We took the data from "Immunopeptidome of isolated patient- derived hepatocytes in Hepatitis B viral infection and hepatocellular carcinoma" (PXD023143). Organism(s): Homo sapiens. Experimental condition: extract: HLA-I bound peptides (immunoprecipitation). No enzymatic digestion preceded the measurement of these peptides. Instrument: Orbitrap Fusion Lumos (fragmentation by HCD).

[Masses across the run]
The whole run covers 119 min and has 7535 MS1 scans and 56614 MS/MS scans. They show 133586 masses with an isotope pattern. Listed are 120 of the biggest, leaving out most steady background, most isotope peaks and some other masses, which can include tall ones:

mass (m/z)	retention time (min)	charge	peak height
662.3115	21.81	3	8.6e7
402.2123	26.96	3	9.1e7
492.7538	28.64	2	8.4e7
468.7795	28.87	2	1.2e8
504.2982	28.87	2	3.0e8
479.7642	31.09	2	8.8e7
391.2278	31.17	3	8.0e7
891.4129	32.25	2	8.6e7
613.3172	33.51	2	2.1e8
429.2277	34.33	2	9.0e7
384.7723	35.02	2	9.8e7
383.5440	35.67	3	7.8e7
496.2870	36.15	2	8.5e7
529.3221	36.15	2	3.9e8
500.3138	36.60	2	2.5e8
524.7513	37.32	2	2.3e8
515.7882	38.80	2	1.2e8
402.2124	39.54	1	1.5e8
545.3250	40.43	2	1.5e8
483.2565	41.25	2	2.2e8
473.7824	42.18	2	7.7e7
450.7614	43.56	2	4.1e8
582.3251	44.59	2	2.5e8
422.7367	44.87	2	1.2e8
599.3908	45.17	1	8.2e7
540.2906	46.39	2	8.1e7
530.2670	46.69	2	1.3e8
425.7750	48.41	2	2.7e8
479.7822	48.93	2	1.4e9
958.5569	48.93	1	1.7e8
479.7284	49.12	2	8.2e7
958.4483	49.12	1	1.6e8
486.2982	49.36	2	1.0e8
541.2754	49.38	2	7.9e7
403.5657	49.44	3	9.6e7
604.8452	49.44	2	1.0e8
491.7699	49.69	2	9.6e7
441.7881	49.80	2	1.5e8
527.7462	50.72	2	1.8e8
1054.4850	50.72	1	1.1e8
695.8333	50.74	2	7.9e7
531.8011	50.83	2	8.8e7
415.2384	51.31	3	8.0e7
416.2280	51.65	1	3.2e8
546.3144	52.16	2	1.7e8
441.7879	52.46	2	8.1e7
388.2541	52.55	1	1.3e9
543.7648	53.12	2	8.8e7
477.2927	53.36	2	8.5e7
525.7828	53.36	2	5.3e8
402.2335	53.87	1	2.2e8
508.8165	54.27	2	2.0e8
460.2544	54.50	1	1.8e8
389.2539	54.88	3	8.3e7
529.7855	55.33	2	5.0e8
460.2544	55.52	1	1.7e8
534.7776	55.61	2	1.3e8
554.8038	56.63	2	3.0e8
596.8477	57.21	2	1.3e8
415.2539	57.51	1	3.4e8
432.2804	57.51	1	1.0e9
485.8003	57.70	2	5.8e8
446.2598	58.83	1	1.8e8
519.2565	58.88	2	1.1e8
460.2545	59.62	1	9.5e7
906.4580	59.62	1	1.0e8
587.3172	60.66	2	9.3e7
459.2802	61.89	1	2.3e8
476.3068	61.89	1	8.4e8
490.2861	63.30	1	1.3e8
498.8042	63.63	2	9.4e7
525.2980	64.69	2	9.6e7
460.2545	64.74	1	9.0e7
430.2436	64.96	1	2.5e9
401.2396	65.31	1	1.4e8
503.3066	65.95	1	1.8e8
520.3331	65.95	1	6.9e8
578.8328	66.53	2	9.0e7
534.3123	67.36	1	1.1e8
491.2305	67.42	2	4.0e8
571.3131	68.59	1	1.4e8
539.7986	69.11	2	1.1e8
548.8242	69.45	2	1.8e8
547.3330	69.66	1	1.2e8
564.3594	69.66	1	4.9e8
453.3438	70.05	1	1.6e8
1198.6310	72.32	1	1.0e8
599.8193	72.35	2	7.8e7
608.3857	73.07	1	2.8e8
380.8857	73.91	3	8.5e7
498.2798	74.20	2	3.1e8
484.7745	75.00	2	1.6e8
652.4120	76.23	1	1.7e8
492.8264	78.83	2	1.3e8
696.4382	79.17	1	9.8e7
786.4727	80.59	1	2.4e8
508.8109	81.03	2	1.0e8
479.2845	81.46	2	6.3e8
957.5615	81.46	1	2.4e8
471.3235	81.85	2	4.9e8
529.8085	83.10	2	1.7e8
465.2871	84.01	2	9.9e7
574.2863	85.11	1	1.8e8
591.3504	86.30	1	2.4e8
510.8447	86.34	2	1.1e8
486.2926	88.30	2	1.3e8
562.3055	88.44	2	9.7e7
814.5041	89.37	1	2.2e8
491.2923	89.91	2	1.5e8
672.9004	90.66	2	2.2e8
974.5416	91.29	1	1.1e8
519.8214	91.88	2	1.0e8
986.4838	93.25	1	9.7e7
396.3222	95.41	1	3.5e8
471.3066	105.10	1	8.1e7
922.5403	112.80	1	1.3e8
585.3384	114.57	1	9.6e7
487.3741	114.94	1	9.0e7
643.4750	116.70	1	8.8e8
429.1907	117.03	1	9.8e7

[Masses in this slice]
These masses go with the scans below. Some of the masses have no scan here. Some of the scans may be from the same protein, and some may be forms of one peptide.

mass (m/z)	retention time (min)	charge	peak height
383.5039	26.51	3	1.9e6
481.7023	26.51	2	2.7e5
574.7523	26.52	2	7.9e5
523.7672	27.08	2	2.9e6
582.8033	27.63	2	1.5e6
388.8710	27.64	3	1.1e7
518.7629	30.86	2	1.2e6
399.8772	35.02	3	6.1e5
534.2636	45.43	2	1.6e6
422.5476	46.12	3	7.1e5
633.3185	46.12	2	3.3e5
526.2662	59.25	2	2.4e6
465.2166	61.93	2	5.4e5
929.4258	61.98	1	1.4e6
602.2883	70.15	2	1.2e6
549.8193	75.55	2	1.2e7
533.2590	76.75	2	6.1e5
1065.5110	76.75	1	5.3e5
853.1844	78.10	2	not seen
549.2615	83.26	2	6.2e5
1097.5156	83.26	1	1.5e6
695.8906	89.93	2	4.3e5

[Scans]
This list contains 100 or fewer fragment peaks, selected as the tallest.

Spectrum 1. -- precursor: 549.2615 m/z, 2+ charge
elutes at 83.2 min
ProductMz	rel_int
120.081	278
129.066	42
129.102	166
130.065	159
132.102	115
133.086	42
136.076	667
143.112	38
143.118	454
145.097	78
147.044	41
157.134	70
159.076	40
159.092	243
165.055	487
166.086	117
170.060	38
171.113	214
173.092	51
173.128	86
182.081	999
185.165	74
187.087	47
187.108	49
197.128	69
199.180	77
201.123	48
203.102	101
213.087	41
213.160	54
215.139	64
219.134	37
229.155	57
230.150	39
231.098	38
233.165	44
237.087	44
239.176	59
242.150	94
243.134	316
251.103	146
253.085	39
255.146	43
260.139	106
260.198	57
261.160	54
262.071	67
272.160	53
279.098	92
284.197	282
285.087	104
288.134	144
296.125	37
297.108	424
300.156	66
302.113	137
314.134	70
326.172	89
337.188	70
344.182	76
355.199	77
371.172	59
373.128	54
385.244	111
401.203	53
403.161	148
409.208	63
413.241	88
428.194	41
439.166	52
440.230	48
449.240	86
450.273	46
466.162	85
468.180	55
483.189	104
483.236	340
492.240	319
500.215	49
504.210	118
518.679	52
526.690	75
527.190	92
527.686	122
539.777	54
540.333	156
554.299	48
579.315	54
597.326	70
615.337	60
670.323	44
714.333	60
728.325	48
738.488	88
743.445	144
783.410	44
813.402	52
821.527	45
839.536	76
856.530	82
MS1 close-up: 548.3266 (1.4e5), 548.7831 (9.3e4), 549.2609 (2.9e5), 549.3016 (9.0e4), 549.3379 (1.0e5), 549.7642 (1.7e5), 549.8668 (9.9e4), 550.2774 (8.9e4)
Annotation: imm(Y) at 136.076; a2 at 143.118; imm(W) at 159.092; b2 at 171.113; y1 at 182.081; y2-H2O at 279.098; b3 at 284.197; y2 at 297.108; IET-H2O internal at 326.172; IET internal at 344.182; a4 at 385.244; TWD internal at 403.161; b4 at 413.241; y3 at 483.189; TTWD internal at 504.210; b6-H2O at 597.326; b6 at 615.337; b7-H2O at 783.410
Proposed peptide: GIIETTWDY 99%

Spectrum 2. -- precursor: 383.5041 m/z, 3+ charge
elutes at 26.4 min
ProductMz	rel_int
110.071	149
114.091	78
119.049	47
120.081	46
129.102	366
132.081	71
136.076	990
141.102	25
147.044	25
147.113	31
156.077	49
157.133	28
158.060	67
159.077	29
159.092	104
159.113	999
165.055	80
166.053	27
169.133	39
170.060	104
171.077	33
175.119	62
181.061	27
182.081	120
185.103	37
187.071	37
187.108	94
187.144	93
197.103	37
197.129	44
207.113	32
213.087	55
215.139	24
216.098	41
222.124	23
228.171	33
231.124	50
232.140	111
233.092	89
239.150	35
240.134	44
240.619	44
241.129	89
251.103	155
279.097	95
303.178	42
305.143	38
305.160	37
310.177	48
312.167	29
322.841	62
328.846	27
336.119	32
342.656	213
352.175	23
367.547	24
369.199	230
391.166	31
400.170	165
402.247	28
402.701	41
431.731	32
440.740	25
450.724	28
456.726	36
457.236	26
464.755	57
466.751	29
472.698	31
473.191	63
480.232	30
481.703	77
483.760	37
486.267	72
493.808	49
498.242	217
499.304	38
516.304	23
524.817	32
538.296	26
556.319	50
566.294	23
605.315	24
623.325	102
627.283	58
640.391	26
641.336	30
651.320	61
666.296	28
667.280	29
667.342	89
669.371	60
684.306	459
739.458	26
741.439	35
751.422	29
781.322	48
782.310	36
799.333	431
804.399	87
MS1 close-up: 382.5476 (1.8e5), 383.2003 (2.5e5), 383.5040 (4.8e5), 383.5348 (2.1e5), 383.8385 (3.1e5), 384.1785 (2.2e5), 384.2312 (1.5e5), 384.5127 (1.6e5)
Annotation: imm(H) at 110.071; imm(Y) at 136.076; GE-CO internal at 159.077; a2 at 159.113; y1 at 175.119; y3++ at 185.103; GE internal at 187.071; b2 at 187.108; y2 at 232.140; y4-H2O++ at 240.619; YD-CO internal at 251.103; YD internal at 279.097; y5-H2O++ at 305.143; YDG internal at 336.119; y6++ at 342.656; y3-NH3 at 352.175; y3 at 369.199; y7-H2O++ at 391.166; y7++ at 400.170; y8-H2O++ at 472.698; y8-NH3++ at 473.191; y4-H2O at 480.232; y8++ at 481.703; y4 at 498.242; y5 at 627.283; y6-H2O at 666.296; y6-NH3 at 667.280; y6 at 684.306; y7-H2O at 781.322; y7-NH3 at 782.310; y7 at 799.333
Proposed peptide: SVYDGEEHGR 99%

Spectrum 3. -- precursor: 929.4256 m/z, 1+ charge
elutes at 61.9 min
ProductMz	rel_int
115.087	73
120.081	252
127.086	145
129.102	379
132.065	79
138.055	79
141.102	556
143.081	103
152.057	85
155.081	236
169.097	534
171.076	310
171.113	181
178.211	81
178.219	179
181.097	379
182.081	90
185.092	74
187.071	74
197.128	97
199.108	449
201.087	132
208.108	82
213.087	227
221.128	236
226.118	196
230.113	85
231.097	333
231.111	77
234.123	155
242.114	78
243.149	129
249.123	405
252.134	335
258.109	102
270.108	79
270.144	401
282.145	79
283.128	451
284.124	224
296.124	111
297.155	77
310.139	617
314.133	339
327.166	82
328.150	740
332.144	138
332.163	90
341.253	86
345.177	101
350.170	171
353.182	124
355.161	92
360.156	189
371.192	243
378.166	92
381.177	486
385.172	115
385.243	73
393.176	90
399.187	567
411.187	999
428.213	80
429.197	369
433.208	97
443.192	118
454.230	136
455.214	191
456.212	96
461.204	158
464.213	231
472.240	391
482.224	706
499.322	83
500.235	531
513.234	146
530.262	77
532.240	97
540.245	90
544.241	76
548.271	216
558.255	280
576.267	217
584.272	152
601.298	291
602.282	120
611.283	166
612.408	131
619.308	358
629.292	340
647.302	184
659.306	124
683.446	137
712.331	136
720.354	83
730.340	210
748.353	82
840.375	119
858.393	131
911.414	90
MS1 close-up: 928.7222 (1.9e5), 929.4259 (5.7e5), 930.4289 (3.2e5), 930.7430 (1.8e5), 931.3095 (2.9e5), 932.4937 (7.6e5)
Annotation: imm(F) at 120.081; a2 at 141.102; b2 at 169.097; y1 at 182.081; b3 at 270.144; y2 at 283.128; PTE-H2O internal at 310.139; TET-H2O internal at 314.133; PTE internal at 328.150; TET internal at 332.144; TFT-H2O internal at 332.163; TFT internal at 350.170; ETF-H2O internal at 360.156; a4 at 371.192; ETF internal at 378.166; b4-H2O at 381.177; b4 at 399.187; PTET internal at 429.197; a5 at 472.240; b5-H2O at 482.224; b5 at 500.235; y4-H2O at 513.234; PTETF internal at 576.267; a6 at 619.308; b6-H2O at 629.292; b6 at 647.302; a7 at 720.354; b7-H2O at 730.340; b7 at 748.353; y7-H2O at 840.375; y7 at 858.393; prec-H2O at 911.414
Proposed peptide: APTETFTY 99%

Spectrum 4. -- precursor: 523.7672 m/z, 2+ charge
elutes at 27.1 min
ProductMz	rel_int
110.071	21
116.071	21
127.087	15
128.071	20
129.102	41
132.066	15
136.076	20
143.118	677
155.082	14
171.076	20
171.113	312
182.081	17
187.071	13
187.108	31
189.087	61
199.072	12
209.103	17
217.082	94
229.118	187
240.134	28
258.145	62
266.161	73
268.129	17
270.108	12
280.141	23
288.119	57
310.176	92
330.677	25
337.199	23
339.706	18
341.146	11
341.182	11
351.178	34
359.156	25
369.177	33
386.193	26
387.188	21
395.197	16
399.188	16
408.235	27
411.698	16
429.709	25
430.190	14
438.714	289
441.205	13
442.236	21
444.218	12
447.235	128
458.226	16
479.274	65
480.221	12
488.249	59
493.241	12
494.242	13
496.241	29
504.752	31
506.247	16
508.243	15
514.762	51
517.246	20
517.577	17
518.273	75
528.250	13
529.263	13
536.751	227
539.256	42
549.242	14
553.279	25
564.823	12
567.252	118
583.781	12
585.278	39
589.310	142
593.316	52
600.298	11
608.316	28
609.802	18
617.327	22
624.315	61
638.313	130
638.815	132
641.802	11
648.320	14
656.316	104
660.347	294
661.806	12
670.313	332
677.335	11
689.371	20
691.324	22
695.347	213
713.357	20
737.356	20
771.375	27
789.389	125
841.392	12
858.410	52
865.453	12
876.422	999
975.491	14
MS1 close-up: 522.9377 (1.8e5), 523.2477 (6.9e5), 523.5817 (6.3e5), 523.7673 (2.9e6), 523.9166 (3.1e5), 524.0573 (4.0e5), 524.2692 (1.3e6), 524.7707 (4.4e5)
Annotation: imm(H) at 110.071; imm(Y) at 136.076; a2 at 143.118; b2 at 171.113; y1 at 182.081; VS internal at 187.108; SE-CO internal at 189.087; SE-H2O internal at 199.072; AH internal at 209.103; SE internal at 217.082; b3-H2O at 240.134; b3 at 258.145; HK internal at 266.161; SEA-H2O internal at 270.108; AAH internal at 280.141; SEA internal at 288.119; y2 at 310.176; y6++ at 330.677; AHK internal at 337.199; AAAH internal at 351.178; SEAA internal at 359.156; y7-H2O++ at 386.193; b4 at 387.188; y7++ at 395.197; AAHK internal at 408.235; y8-H2O++ at 429.709; y8++ at 438.714; y3 at 447.235; b5 at 458.226; y9++ at 488.249; prec-H2O++ at 514.762; y4 at 518.273; b6 at 529.263; y5 at 589.310; b7 at 600.298; y6 at 660.347; b8 at 737.356; y7-H2O at 771.375; y7 at 789.389; y8-H2O at 858.410; b9 at 865.453; y8 at 876.422; y9 at 975.491
Proposed peptide: AVSEAAAHKY 99%

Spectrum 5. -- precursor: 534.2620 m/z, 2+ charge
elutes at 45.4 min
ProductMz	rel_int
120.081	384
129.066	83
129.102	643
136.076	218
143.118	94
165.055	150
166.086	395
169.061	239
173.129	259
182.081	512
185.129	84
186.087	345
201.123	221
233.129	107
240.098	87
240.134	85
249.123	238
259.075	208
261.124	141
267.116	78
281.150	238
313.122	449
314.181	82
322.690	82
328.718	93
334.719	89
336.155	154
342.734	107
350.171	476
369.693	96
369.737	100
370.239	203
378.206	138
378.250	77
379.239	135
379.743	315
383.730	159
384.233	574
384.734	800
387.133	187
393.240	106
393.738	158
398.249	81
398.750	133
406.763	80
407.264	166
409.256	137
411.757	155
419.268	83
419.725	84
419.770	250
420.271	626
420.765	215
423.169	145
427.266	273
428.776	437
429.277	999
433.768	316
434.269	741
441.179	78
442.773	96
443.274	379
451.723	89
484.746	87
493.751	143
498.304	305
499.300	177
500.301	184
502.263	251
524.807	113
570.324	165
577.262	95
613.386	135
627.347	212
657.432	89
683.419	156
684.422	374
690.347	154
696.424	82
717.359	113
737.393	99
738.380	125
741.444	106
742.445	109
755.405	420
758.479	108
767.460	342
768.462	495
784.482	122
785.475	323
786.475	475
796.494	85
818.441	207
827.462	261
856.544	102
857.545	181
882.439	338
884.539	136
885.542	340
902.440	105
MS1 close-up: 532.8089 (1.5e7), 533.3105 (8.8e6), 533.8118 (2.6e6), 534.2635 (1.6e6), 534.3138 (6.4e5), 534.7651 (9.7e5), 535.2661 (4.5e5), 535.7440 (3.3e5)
Annotation: imm(F) at 120.081; y1 at 166.086; b2-NH3 at 169.061; b2 at 186.087; y2-CH4SO at 249.123; y2 at 313.122; b3 at 314.181; b7-NH3++ at 369.693; b7++ at 378.206; b4-H2O at 409.256; y3-H2O at 423.169; b4 at 427.266; y3 at 441.179; b8++ at 451.723; b5 at 498.304; prec-CH4SO++ at 502.263; y5-CH4SO at 577.262; b6 at 627.347; y6-CH4SO at 690.347; b7-H2O at 737.393; b7-NH3 at 738.380; b7 at 755.405; y7-CH4SO at 818.441; y7 at 882.439; b8 at 902.440
Proposed peptide: GQKLAEQM(ox)F 99%

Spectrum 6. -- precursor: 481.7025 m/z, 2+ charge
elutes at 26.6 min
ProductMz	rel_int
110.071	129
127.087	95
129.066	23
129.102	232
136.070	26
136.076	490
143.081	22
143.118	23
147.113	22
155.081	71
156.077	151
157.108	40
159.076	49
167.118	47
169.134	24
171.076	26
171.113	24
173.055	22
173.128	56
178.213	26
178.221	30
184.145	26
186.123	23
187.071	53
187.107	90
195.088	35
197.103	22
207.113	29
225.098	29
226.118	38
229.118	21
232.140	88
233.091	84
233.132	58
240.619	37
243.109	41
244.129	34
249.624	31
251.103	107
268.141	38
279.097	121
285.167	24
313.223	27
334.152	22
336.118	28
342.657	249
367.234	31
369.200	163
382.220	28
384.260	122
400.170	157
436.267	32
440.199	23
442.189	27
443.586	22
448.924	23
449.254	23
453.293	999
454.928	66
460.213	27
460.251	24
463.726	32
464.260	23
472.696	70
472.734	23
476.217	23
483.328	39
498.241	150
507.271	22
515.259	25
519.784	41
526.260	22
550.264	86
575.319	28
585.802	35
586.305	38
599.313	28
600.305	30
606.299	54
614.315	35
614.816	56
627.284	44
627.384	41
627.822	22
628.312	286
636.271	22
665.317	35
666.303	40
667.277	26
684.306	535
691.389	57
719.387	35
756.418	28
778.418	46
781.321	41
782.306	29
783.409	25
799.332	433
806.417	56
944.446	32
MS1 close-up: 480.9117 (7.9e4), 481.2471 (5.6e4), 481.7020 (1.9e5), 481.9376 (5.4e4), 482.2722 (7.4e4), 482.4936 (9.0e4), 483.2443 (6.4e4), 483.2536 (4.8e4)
Compared with scan 2, this peptide measures about 186.10 Da lighter. Recurring here: scan 2's y2, y3, y4, y5, y6, y6++, y7 and y7++.
Annotation: imm(H) at 110.071; imm(Y) at 136.076; y1-H2O at 157.108; y2 at 232.140; y4-H2O++ at 240.619; y4++ at 249.624; a2 at 251.103; b2 at 279.097; b3 at 336.118; y6++ at 342.657; y3 at 369.200; y7++ at 400.170; prec-H2O++ at 472.696; y4 at 498.241; y5 at 627.284; y6-NH3 at 667.277; y6 at 684.306; y7-H2O at 781.321; y7-NH3 at 782.306; y7 at 799.332
Proposed peptide: YDGEEHGR 99%

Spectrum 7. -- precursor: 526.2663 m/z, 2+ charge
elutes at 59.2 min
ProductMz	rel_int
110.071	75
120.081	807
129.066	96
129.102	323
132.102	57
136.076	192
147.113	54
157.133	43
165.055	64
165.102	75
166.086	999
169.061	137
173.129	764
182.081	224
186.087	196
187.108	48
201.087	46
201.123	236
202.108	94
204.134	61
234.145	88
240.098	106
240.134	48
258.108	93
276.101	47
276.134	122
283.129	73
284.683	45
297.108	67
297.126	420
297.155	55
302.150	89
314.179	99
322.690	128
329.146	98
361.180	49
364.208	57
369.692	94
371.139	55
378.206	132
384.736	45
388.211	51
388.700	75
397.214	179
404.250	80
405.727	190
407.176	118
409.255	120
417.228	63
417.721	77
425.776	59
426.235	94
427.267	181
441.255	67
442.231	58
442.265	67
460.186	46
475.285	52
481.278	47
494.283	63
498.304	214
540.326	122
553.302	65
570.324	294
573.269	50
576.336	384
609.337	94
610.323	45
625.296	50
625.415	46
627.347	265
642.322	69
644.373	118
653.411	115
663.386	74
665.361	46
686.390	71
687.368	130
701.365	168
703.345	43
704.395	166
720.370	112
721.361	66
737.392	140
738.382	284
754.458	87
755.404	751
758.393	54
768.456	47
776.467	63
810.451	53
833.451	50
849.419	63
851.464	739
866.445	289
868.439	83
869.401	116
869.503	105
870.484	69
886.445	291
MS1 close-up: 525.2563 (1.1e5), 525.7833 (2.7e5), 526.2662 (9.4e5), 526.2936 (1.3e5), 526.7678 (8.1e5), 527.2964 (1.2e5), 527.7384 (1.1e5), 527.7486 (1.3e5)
Relative to scan 5, this peptide measures about 15.99 Da lighter. The peaks in common include scan 5's b2, b3, b4, b5, b6, b7, b7++ and y1. Moved by the same mass: scan 5's b8 to 886.445, y2 to 297.126, y7 to 866.445.
Annotation: imm(F) at 120.081; y1 at 166.086; b2-NH3 at 169.061; b2 at 186.087; AE internal at 201.087; EQ-H2O internal at 240.098; EQ internal at 258.108; y2 at 297.126; b3-NH3 at 297.155; b3 at 314.179; AEQ internal at 329.146; b7-NH3++ at 369.692; b7++ at 378.206; y3-H2O at 407.176; b4-H2O at 409.255; b4 at 427.267; LAEQ internal at 442.231; KLAE internal at 442.265; AEQM internal at 460.186; b5-NH3 at 481.278; b5 at 498.304; b6-H2O at 609.337; b6-NH3 at 610.323; b6 at 627.347; b7-H2O at 737.392; b7-NH3 at 738.382; b7 at 755.404; y7-NH3 at 849.419; y7 at 866.445; b8-H2O at 868.439; b8 at 886.445
Proposed peptide: GQKLAEQMF 99%

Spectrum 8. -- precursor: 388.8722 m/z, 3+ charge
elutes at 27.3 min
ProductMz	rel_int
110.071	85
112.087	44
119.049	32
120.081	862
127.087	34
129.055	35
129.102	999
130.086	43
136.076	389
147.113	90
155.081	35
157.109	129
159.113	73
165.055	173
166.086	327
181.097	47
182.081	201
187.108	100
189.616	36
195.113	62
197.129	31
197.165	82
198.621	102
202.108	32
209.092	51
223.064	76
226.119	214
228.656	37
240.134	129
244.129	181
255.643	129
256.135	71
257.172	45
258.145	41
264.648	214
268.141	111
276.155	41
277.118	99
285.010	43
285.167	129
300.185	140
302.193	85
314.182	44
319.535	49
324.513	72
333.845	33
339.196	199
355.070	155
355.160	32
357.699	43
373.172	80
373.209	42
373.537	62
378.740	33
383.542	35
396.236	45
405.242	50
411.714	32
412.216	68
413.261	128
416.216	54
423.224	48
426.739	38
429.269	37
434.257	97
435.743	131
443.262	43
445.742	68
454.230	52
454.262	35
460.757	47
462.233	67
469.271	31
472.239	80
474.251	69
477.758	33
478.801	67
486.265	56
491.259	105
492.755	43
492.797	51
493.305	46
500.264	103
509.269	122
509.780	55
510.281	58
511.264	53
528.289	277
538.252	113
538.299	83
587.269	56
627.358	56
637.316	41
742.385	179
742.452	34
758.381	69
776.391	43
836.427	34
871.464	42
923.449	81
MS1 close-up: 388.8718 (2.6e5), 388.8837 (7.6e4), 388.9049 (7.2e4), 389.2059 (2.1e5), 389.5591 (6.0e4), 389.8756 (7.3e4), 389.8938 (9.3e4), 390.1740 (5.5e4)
Annotation: imm(R-NH3) at 112.087; imm(F) at 120.081; y1 at 166.086; b3-NH3++ at 198.621; b4-H2O++ at 255.643; b4-NH3++ at 256.135; a2 at 257.172; b4++ at 264.648; b2-NH3 at 268.141; y2-H2O at 277.118; b2 at 285.167; b5++ at 314.182; DKE-H2O internal at 355.160; DKE internal at 373.172; b3-NH3 at 396.236; b3 at 413.261; y3 at 423.224; b7-H2O++ at 426.739; b7++ at 435.743; VDKE internal at 472.239; b8-H2O++ at 491.259; b8++ at 500.264; b4-H2O at 510.281; b4-NH3 at 511.264; b4 at 528.289; y4 at 538.252; b5 at 627.358; y5 at 637.316; b6 at 742.385
Proposed peptide: RQKDVDKEF 99%

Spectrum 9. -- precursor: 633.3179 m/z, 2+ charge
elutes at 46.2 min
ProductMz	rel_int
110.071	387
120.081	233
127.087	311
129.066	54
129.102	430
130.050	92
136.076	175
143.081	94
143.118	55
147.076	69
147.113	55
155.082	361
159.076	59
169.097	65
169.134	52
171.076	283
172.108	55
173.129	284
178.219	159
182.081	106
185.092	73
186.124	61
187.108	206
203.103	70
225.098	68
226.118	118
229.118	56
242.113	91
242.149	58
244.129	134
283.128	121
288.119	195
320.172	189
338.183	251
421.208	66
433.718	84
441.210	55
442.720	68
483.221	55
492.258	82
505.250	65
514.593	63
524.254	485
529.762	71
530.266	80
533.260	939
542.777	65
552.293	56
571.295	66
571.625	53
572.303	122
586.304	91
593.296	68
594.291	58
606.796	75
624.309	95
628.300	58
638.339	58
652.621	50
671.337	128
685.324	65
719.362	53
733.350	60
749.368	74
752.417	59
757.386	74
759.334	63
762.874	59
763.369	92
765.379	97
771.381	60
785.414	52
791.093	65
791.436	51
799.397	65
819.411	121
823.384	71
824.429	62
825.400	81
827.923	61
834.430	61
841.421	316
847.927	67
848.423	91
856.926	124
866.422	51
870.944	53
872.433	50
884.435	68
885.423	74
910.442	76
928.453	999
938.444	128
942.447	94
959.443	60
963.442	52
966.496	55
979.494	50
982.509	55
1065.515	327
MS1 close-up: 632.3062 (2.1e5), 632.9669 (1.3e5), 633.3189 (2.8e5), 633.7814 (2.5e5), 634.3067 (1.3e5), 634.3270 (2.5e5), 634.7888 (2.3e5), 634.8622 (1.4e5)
Annotation: imm(H) at 110.071; imm(F) at 120.081; imm(Y) at 136.076; a2 at 173.129; y1 at 182.081; TT-H2O internal at 185.092; TT internal at 203.103; HS internal at 225.098; y2 at 283.128; b3-H2O at 320.172; b3 at 338.183; b9++ at 492.258; y9-H2O++ at 524.254; y9++ at 533.260; b10++ at 542.777; prec-H2O++ at 624.309; y5 at 628.300; b6 at 638.339; y7 at 841.421; y8-H2O at 910.442; y8 at 928.453; y9 at 1065.515
Proposed peptide: SLHSGRPFTTY 99%

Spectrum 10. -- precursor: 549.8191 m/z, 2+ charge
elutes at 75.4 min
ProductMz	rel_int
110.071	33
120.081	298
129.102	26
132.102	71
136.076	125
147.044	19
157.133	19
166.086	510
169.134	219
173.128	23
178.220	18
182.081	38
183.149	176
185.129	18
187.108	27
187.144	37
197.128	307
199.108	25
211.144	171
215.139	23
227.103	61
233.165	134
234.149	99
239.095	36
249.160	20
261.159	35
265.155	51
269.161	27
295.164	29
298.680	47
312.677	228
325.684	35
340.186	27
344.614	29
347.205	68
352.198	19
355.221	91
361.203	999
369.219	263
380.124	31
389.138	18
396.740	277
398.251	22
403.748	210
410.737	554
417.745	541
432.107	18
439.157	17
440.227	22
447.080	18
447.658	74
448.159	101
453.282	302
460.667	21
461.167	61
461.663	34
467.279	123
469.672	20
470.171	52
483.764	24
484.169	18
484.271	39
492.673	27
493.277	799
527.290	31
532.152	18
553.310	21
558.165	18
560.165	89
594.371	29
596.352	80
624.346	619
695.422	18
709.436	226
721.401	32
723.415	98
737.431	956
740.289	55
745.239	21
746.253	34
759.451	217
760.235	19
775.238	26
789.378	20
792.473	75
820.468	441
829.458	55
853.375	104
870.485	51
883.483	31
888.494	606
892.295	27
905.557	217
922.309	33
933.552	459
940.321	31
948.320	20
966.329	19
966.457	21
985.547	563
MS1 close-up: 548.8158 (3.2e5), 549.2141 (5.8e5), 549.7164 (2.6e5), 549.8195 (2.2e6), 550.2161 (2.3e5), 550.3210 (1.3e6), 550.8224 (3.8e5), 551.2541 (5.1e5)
Annotation: imm(F) at 120.081; AL-CO internal at 157.133; y1 at 166.086; PV-CO internal at 169.134; a2 at 183.149; AL internal at 185.129; PV internal at 197.128; PE-CO internal at 199.108; b2 at 211.144; PE internal at 227.103; y2 at 265.155; b6++ at 312.677; b3 at 340.186; b7++ at 369.219; GRAL internal at 398.251; b8++ at 417.745; PEGR internal at 440.227; b9++ at 467.279; y9-H2O++ at 484.271; y9++ at 493.277; b5 at 553.310; a6 at 596.352; b6 at 624.346; a7 at 709.436; b7 at 737.431; y7 at 759.451; y8-H2O at 870.485; y8 at 888.494; a9 at 905.557; b9 at 933.552; y9 at 985.547
Proposed peptide: LPEGRALPVF 99%

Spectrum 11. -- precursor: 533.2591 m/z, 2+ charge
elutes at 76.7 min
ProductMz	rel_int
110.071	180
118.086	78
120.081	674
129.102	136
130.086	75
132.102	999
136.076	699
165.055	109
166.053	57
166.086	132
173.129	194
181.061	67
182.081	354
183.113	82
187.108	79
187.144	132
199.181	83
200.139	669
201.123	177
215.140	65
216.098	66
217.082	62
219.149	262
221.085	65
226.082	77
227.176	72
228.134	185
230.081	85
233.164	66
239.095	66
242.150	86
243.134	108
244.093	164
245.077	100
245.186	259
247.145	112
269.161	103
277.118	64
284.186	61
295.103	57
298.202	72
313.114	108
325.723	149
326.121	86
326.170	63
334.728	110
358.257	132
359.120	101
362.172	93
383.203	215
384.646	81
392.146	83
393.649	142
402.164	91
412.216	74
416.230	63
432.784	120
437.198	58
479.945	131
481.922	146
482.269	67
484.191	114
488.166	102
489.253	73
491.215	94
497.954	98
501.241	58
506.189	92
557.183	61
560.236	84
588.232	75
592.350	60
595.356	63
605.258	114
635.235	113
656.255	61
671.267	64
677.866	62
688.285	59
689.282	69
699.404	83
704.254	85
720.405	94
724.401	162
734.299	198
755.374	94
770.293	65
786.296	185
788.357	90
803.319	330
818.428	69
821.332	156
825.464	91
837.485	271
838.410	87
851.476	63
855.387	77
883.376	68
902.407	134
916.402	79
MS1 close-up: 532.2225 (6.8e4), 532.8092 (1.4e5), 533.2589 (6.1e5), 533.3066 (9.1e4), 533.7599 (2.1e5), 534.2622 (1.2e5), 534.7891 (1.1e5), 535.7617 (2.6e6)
Annotation: imm(F) at 120.081; y1 at 132.102; a2 at 219.149; y2-H2O at 227.176; y2 at 245.186; b2 at 247.145; DEN internal at 359.120; b3 at 362.172; FDE internal at 392.146; DENE internal at 488.166; b4 at 491.215; FDEN internal at 506.189; b5-NH3 at 588.232; b5 at 605.258; b6 at 734.299; b7-H2O at 803.319; b7 at 821.332; b8-H2O at 916.402
Proposed peptide: VFDENESLL 99%

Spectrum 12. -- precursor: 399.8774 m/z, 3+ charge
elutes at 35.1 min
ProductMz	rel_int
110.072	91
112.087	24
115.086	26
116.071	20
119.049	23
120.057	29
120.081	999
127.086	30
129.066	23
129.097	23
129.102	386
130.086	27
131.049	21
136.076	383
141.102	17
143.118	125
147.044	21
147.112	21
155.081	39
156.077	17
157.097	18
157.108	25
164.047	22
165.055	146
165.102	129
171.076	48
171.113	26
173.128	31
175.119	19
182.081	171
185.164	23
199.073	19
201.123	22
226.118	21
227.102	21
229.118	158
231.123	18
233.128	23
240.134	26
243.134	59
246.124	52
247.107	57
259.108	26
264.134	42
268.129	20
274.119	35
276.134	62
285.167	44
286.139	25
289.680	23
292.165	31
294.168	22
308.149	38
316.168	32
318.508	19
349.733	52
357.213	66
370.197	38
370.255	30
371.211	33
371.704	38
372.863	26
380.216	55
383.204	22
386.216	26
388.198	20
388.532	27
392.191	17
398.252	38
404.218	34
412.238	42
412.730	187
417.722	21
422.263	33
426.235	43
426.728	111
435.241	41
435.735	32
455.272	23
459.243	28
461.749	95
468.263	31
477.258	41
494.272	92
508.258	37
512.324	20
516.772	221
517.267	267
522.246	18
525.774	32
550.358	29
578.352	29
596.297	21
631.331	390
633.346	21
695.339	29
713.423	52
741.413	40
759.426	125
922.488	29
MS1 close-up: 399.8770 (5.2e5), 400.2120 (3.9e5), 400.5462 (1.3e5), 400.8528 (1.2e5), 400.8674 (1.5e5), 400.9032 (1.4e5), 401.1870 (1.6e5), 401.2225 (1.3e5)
Annotation: imm(H) at 110.072; imm(R-NH3) at 112.087; imm(F) at 120.081; GV-CO internal at 129.102; imm(Y) at 136.076; GV internal at 157.097; y1 at 182.081; b2-NH3 at 259.108; b2 at 276.134; YK internal at 292.165; HR internal at 294.168; y5++ at 316.168; y6-NH3++ at 371.704; y6++ at 380.216; KHR internal at 422.263; b7++ at 459.243; y7++ at 461.749; y4 at 494.272; y8-NH3++ at 517.267; y8++ at 525.774; y5 at 631.331; y6 at 759.426; y7 at 922.488
Proposed peptide: FQYKHRGVY 99%

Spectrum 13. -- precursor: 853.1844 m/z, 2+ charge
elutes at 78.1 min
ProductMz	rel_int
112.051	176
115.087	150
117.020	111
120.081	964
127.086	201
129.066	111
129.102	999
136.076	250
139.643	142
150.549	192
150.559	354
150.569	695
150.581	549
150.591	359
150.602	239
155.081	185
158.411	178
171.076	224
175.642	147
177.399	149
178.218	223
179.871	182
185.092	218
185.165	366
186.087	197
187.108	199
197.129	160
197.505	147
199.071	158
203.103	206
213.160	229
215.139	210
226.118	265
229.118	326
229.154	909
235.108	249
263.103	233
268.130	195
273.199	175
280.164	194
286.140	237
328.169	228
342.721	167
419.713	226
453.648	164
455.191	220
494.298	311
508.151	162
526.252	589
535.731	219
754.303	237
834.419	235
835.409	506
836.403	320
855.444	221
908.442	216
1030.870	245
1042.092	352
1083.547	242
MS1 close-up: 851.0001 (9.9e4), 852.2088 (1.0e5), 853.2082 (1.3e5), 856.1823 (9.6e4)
Annotation: nothing assigned
Proposed peptide: not identified

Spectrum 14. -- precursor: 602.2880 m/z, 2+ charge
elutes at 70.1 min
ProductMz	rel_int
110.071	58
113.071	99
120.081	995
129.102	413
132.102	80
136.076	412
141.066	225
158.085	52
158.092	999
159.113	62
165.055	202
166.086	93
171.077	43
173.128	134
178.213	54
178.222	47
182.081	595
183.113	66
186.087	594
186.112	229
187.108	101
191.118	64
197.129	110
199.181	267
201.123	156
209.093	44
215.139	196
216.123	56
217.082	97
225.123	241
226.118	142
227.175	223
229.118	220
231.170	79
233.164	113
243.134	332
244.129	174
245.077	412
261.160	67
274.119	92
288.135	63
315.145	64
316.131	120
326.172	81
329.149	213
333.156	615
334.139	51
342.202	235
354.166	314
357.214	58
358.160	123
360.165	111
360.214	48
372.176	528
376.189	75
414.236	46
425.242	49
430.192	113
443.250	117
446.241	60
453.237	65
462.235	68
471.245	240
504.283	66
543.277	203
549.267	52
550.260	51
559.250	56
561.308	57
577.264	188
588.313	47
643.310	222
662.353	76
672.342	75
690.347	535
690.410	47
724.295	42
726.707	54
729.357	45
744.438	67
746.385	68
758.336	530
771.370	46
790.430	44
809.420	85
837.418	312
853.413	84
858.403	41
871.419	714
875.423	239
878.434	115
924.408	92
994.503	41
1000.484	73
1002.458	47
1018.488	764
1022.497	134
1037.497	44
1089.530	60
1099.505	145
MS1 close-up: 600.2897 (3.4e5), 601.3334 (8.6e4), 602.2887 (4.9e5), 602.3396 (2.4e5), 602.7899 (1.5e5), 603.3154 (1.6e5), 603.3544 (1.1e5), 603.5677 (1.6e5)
Annotation: imm(F) at 120.081; imm(Y) at 136.076; a2 at 158.092; y1 at 182.081; b2 at 186.087; LD-CO internal at 201.123; LD internal at 229.118; FL-CO internal at 233.164; DK internal at 244.129; FL internal at 261.160; b3-H2O at 315.145; b3-NH3 at 316.131; y2 at 329.149; b3 at 333.156; GEF internal at 334.139; LDK internal at 357.214; FLD internal at 376.189; LDKG internal at 414.236; DKGE internal at 430.192; b4 at 446.241; KGEF internal at 462.235; FLDK internal at 504.283; y5 at 643.310; b6-NH3 at 672.342; b7-NH3 at 729.357; b7 at 746.385; y6 at 758.336; y7-H2O at 853.413; b8-NH3 at 858.403; y7 at 871.419; b8 at 875.423; a9 at 994.503; y8-H2O at 1000.484; y8 at 1018.488; b9 at 1022.497; y9 at 1089.530
Proposed peptide: NAFLDKGEFY 99%

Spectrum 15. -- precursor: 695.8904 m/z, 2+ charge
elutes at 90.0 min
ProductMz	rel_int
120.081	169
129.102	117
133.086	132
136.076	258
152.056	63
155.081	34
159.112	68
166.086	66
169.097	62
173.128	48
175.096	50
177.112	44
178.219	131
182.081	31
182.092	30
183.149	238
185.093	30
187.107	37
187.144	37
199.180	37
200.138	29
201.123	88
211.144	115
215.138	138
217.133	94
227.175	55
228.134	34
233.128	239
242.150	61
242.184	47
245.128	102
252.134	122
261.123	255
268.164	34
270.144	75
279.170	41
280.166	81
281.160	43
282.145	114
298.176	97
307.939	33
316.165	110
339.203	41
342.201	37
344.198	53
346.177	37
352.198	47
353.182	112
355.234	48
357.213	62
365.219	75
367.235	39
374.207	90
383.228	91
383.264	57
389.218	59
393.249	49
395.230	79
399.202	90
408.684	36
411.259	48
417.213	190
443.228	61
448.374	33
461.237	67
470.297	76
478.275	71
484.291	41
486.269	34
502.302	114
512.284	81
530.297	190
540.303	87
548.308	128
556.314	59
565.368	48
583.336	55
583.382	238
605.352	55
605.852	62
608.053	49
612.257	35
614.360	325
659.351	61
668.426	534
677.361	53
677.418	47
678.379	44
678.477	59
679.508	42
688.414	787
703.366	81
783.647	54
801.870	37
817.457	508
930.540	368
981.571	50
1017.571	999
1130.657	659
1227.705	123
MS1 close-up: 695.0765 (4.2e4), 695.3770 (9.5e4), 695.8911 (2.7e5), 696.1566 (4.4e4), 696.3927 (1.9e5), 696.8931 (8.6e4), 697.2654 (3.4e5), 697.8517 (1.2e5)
Annotation: imm(F) at 120.081; imm(Y) at 136.076; y1 at 166.086; LS-CO internal at 173.128; PL-CO internal at 183.149; LS internal at 201.123; PL internal at 211.144; a2 at 233.128; b2 at 261.123; PIG internal at 268.164; PLS-H2O internal at 280.166; PLS internal at 298.176; PIGV internal at 367.235; b3 at 374.207; PLSI internal at 411.259; b4-H2O at 443.228; b4 at 461.237; y4 at 478.275; PLSIE internal at 540.303; b5-H2O at 556.314; y11-H2O++ at 605.352; y11-H2O++ 13C at 605.852; y11++ at 614.360; y6 at 688.414; b6 at 703.366; y7 at 817.457; y8 at 930.540; y9 at 1017.571; y10 at 1130.657; y11 at 1227.705
Proposed peptide: YPLSIEPIGVRF 99%

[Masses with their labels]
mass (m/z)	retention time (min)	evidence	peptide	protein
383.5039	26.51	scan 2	SVYDGEEHGR	EXOC6B
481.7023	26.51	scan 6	YDGEEHGR	EXOC6B
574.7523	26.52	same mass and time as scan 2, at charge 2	SVYDGEEHGR	EXOC6B
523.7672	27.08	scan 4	AVSEAAAHKY	FCN3
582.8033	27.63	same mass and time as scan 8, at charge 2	RQKDVDKEF	CP
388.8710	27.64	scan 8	RQKDVDKEF	CP
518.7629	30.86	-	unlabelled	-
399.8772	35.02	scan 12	FQYKHRGVY	CP
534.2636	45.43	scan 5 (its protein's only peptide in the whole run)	GQKLAEQM(ox)F	SPCS1 (rests on one peptide)
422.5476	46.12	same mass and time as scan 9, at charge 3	SLHSGRPFTTY	FCN3
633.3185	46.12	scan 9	SLHSGRPFTTY	FCN3
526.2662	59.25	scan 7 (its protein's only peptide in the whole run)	GQKLAEQMF	SPCS1 (rests on one peptide)
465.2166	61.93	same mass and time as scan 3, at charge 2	APTETFTY	CP
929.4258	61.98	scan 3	APTETFTY	CP
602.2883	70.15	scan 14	NAFLDKGEFY	CP
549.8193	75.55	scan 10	LPEGRALPVF	FCN3
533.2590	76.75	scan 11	VFDENESLL	CP
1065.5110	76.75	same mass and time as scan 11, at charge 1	VFDENESLL	CP
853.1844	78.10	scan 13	unlabelled	-
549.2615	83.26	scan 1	GIIETTWDY	CP
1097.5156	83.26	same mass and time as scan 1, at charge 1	GIIETTWDY	CP
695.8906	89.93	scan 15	YPLSIEPIGVRF	CP

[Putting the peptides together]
- Scans 1, 3, 8, 11, 12, 14 and 15: 7 peptides of Ceruloplasmin (CP, P00450). These scans cover residues 27-35, 471-482, 510-517, 570-578, 584-592, 765-774 and 1003-1011 of its 1065 residues.
- Scans 2 and 6: 2 peptides of Exocyst complex component 6B (EXOC6B, Q9Y2D4). These scans cover residues 39-48 of its 811 residues.
- Scans 4, 9 and 10: 3 peptides of Ficolin-3 (FCN3, O75636). These scans cover residues 111-120, 224-234 and 268-277 of its 299 residues.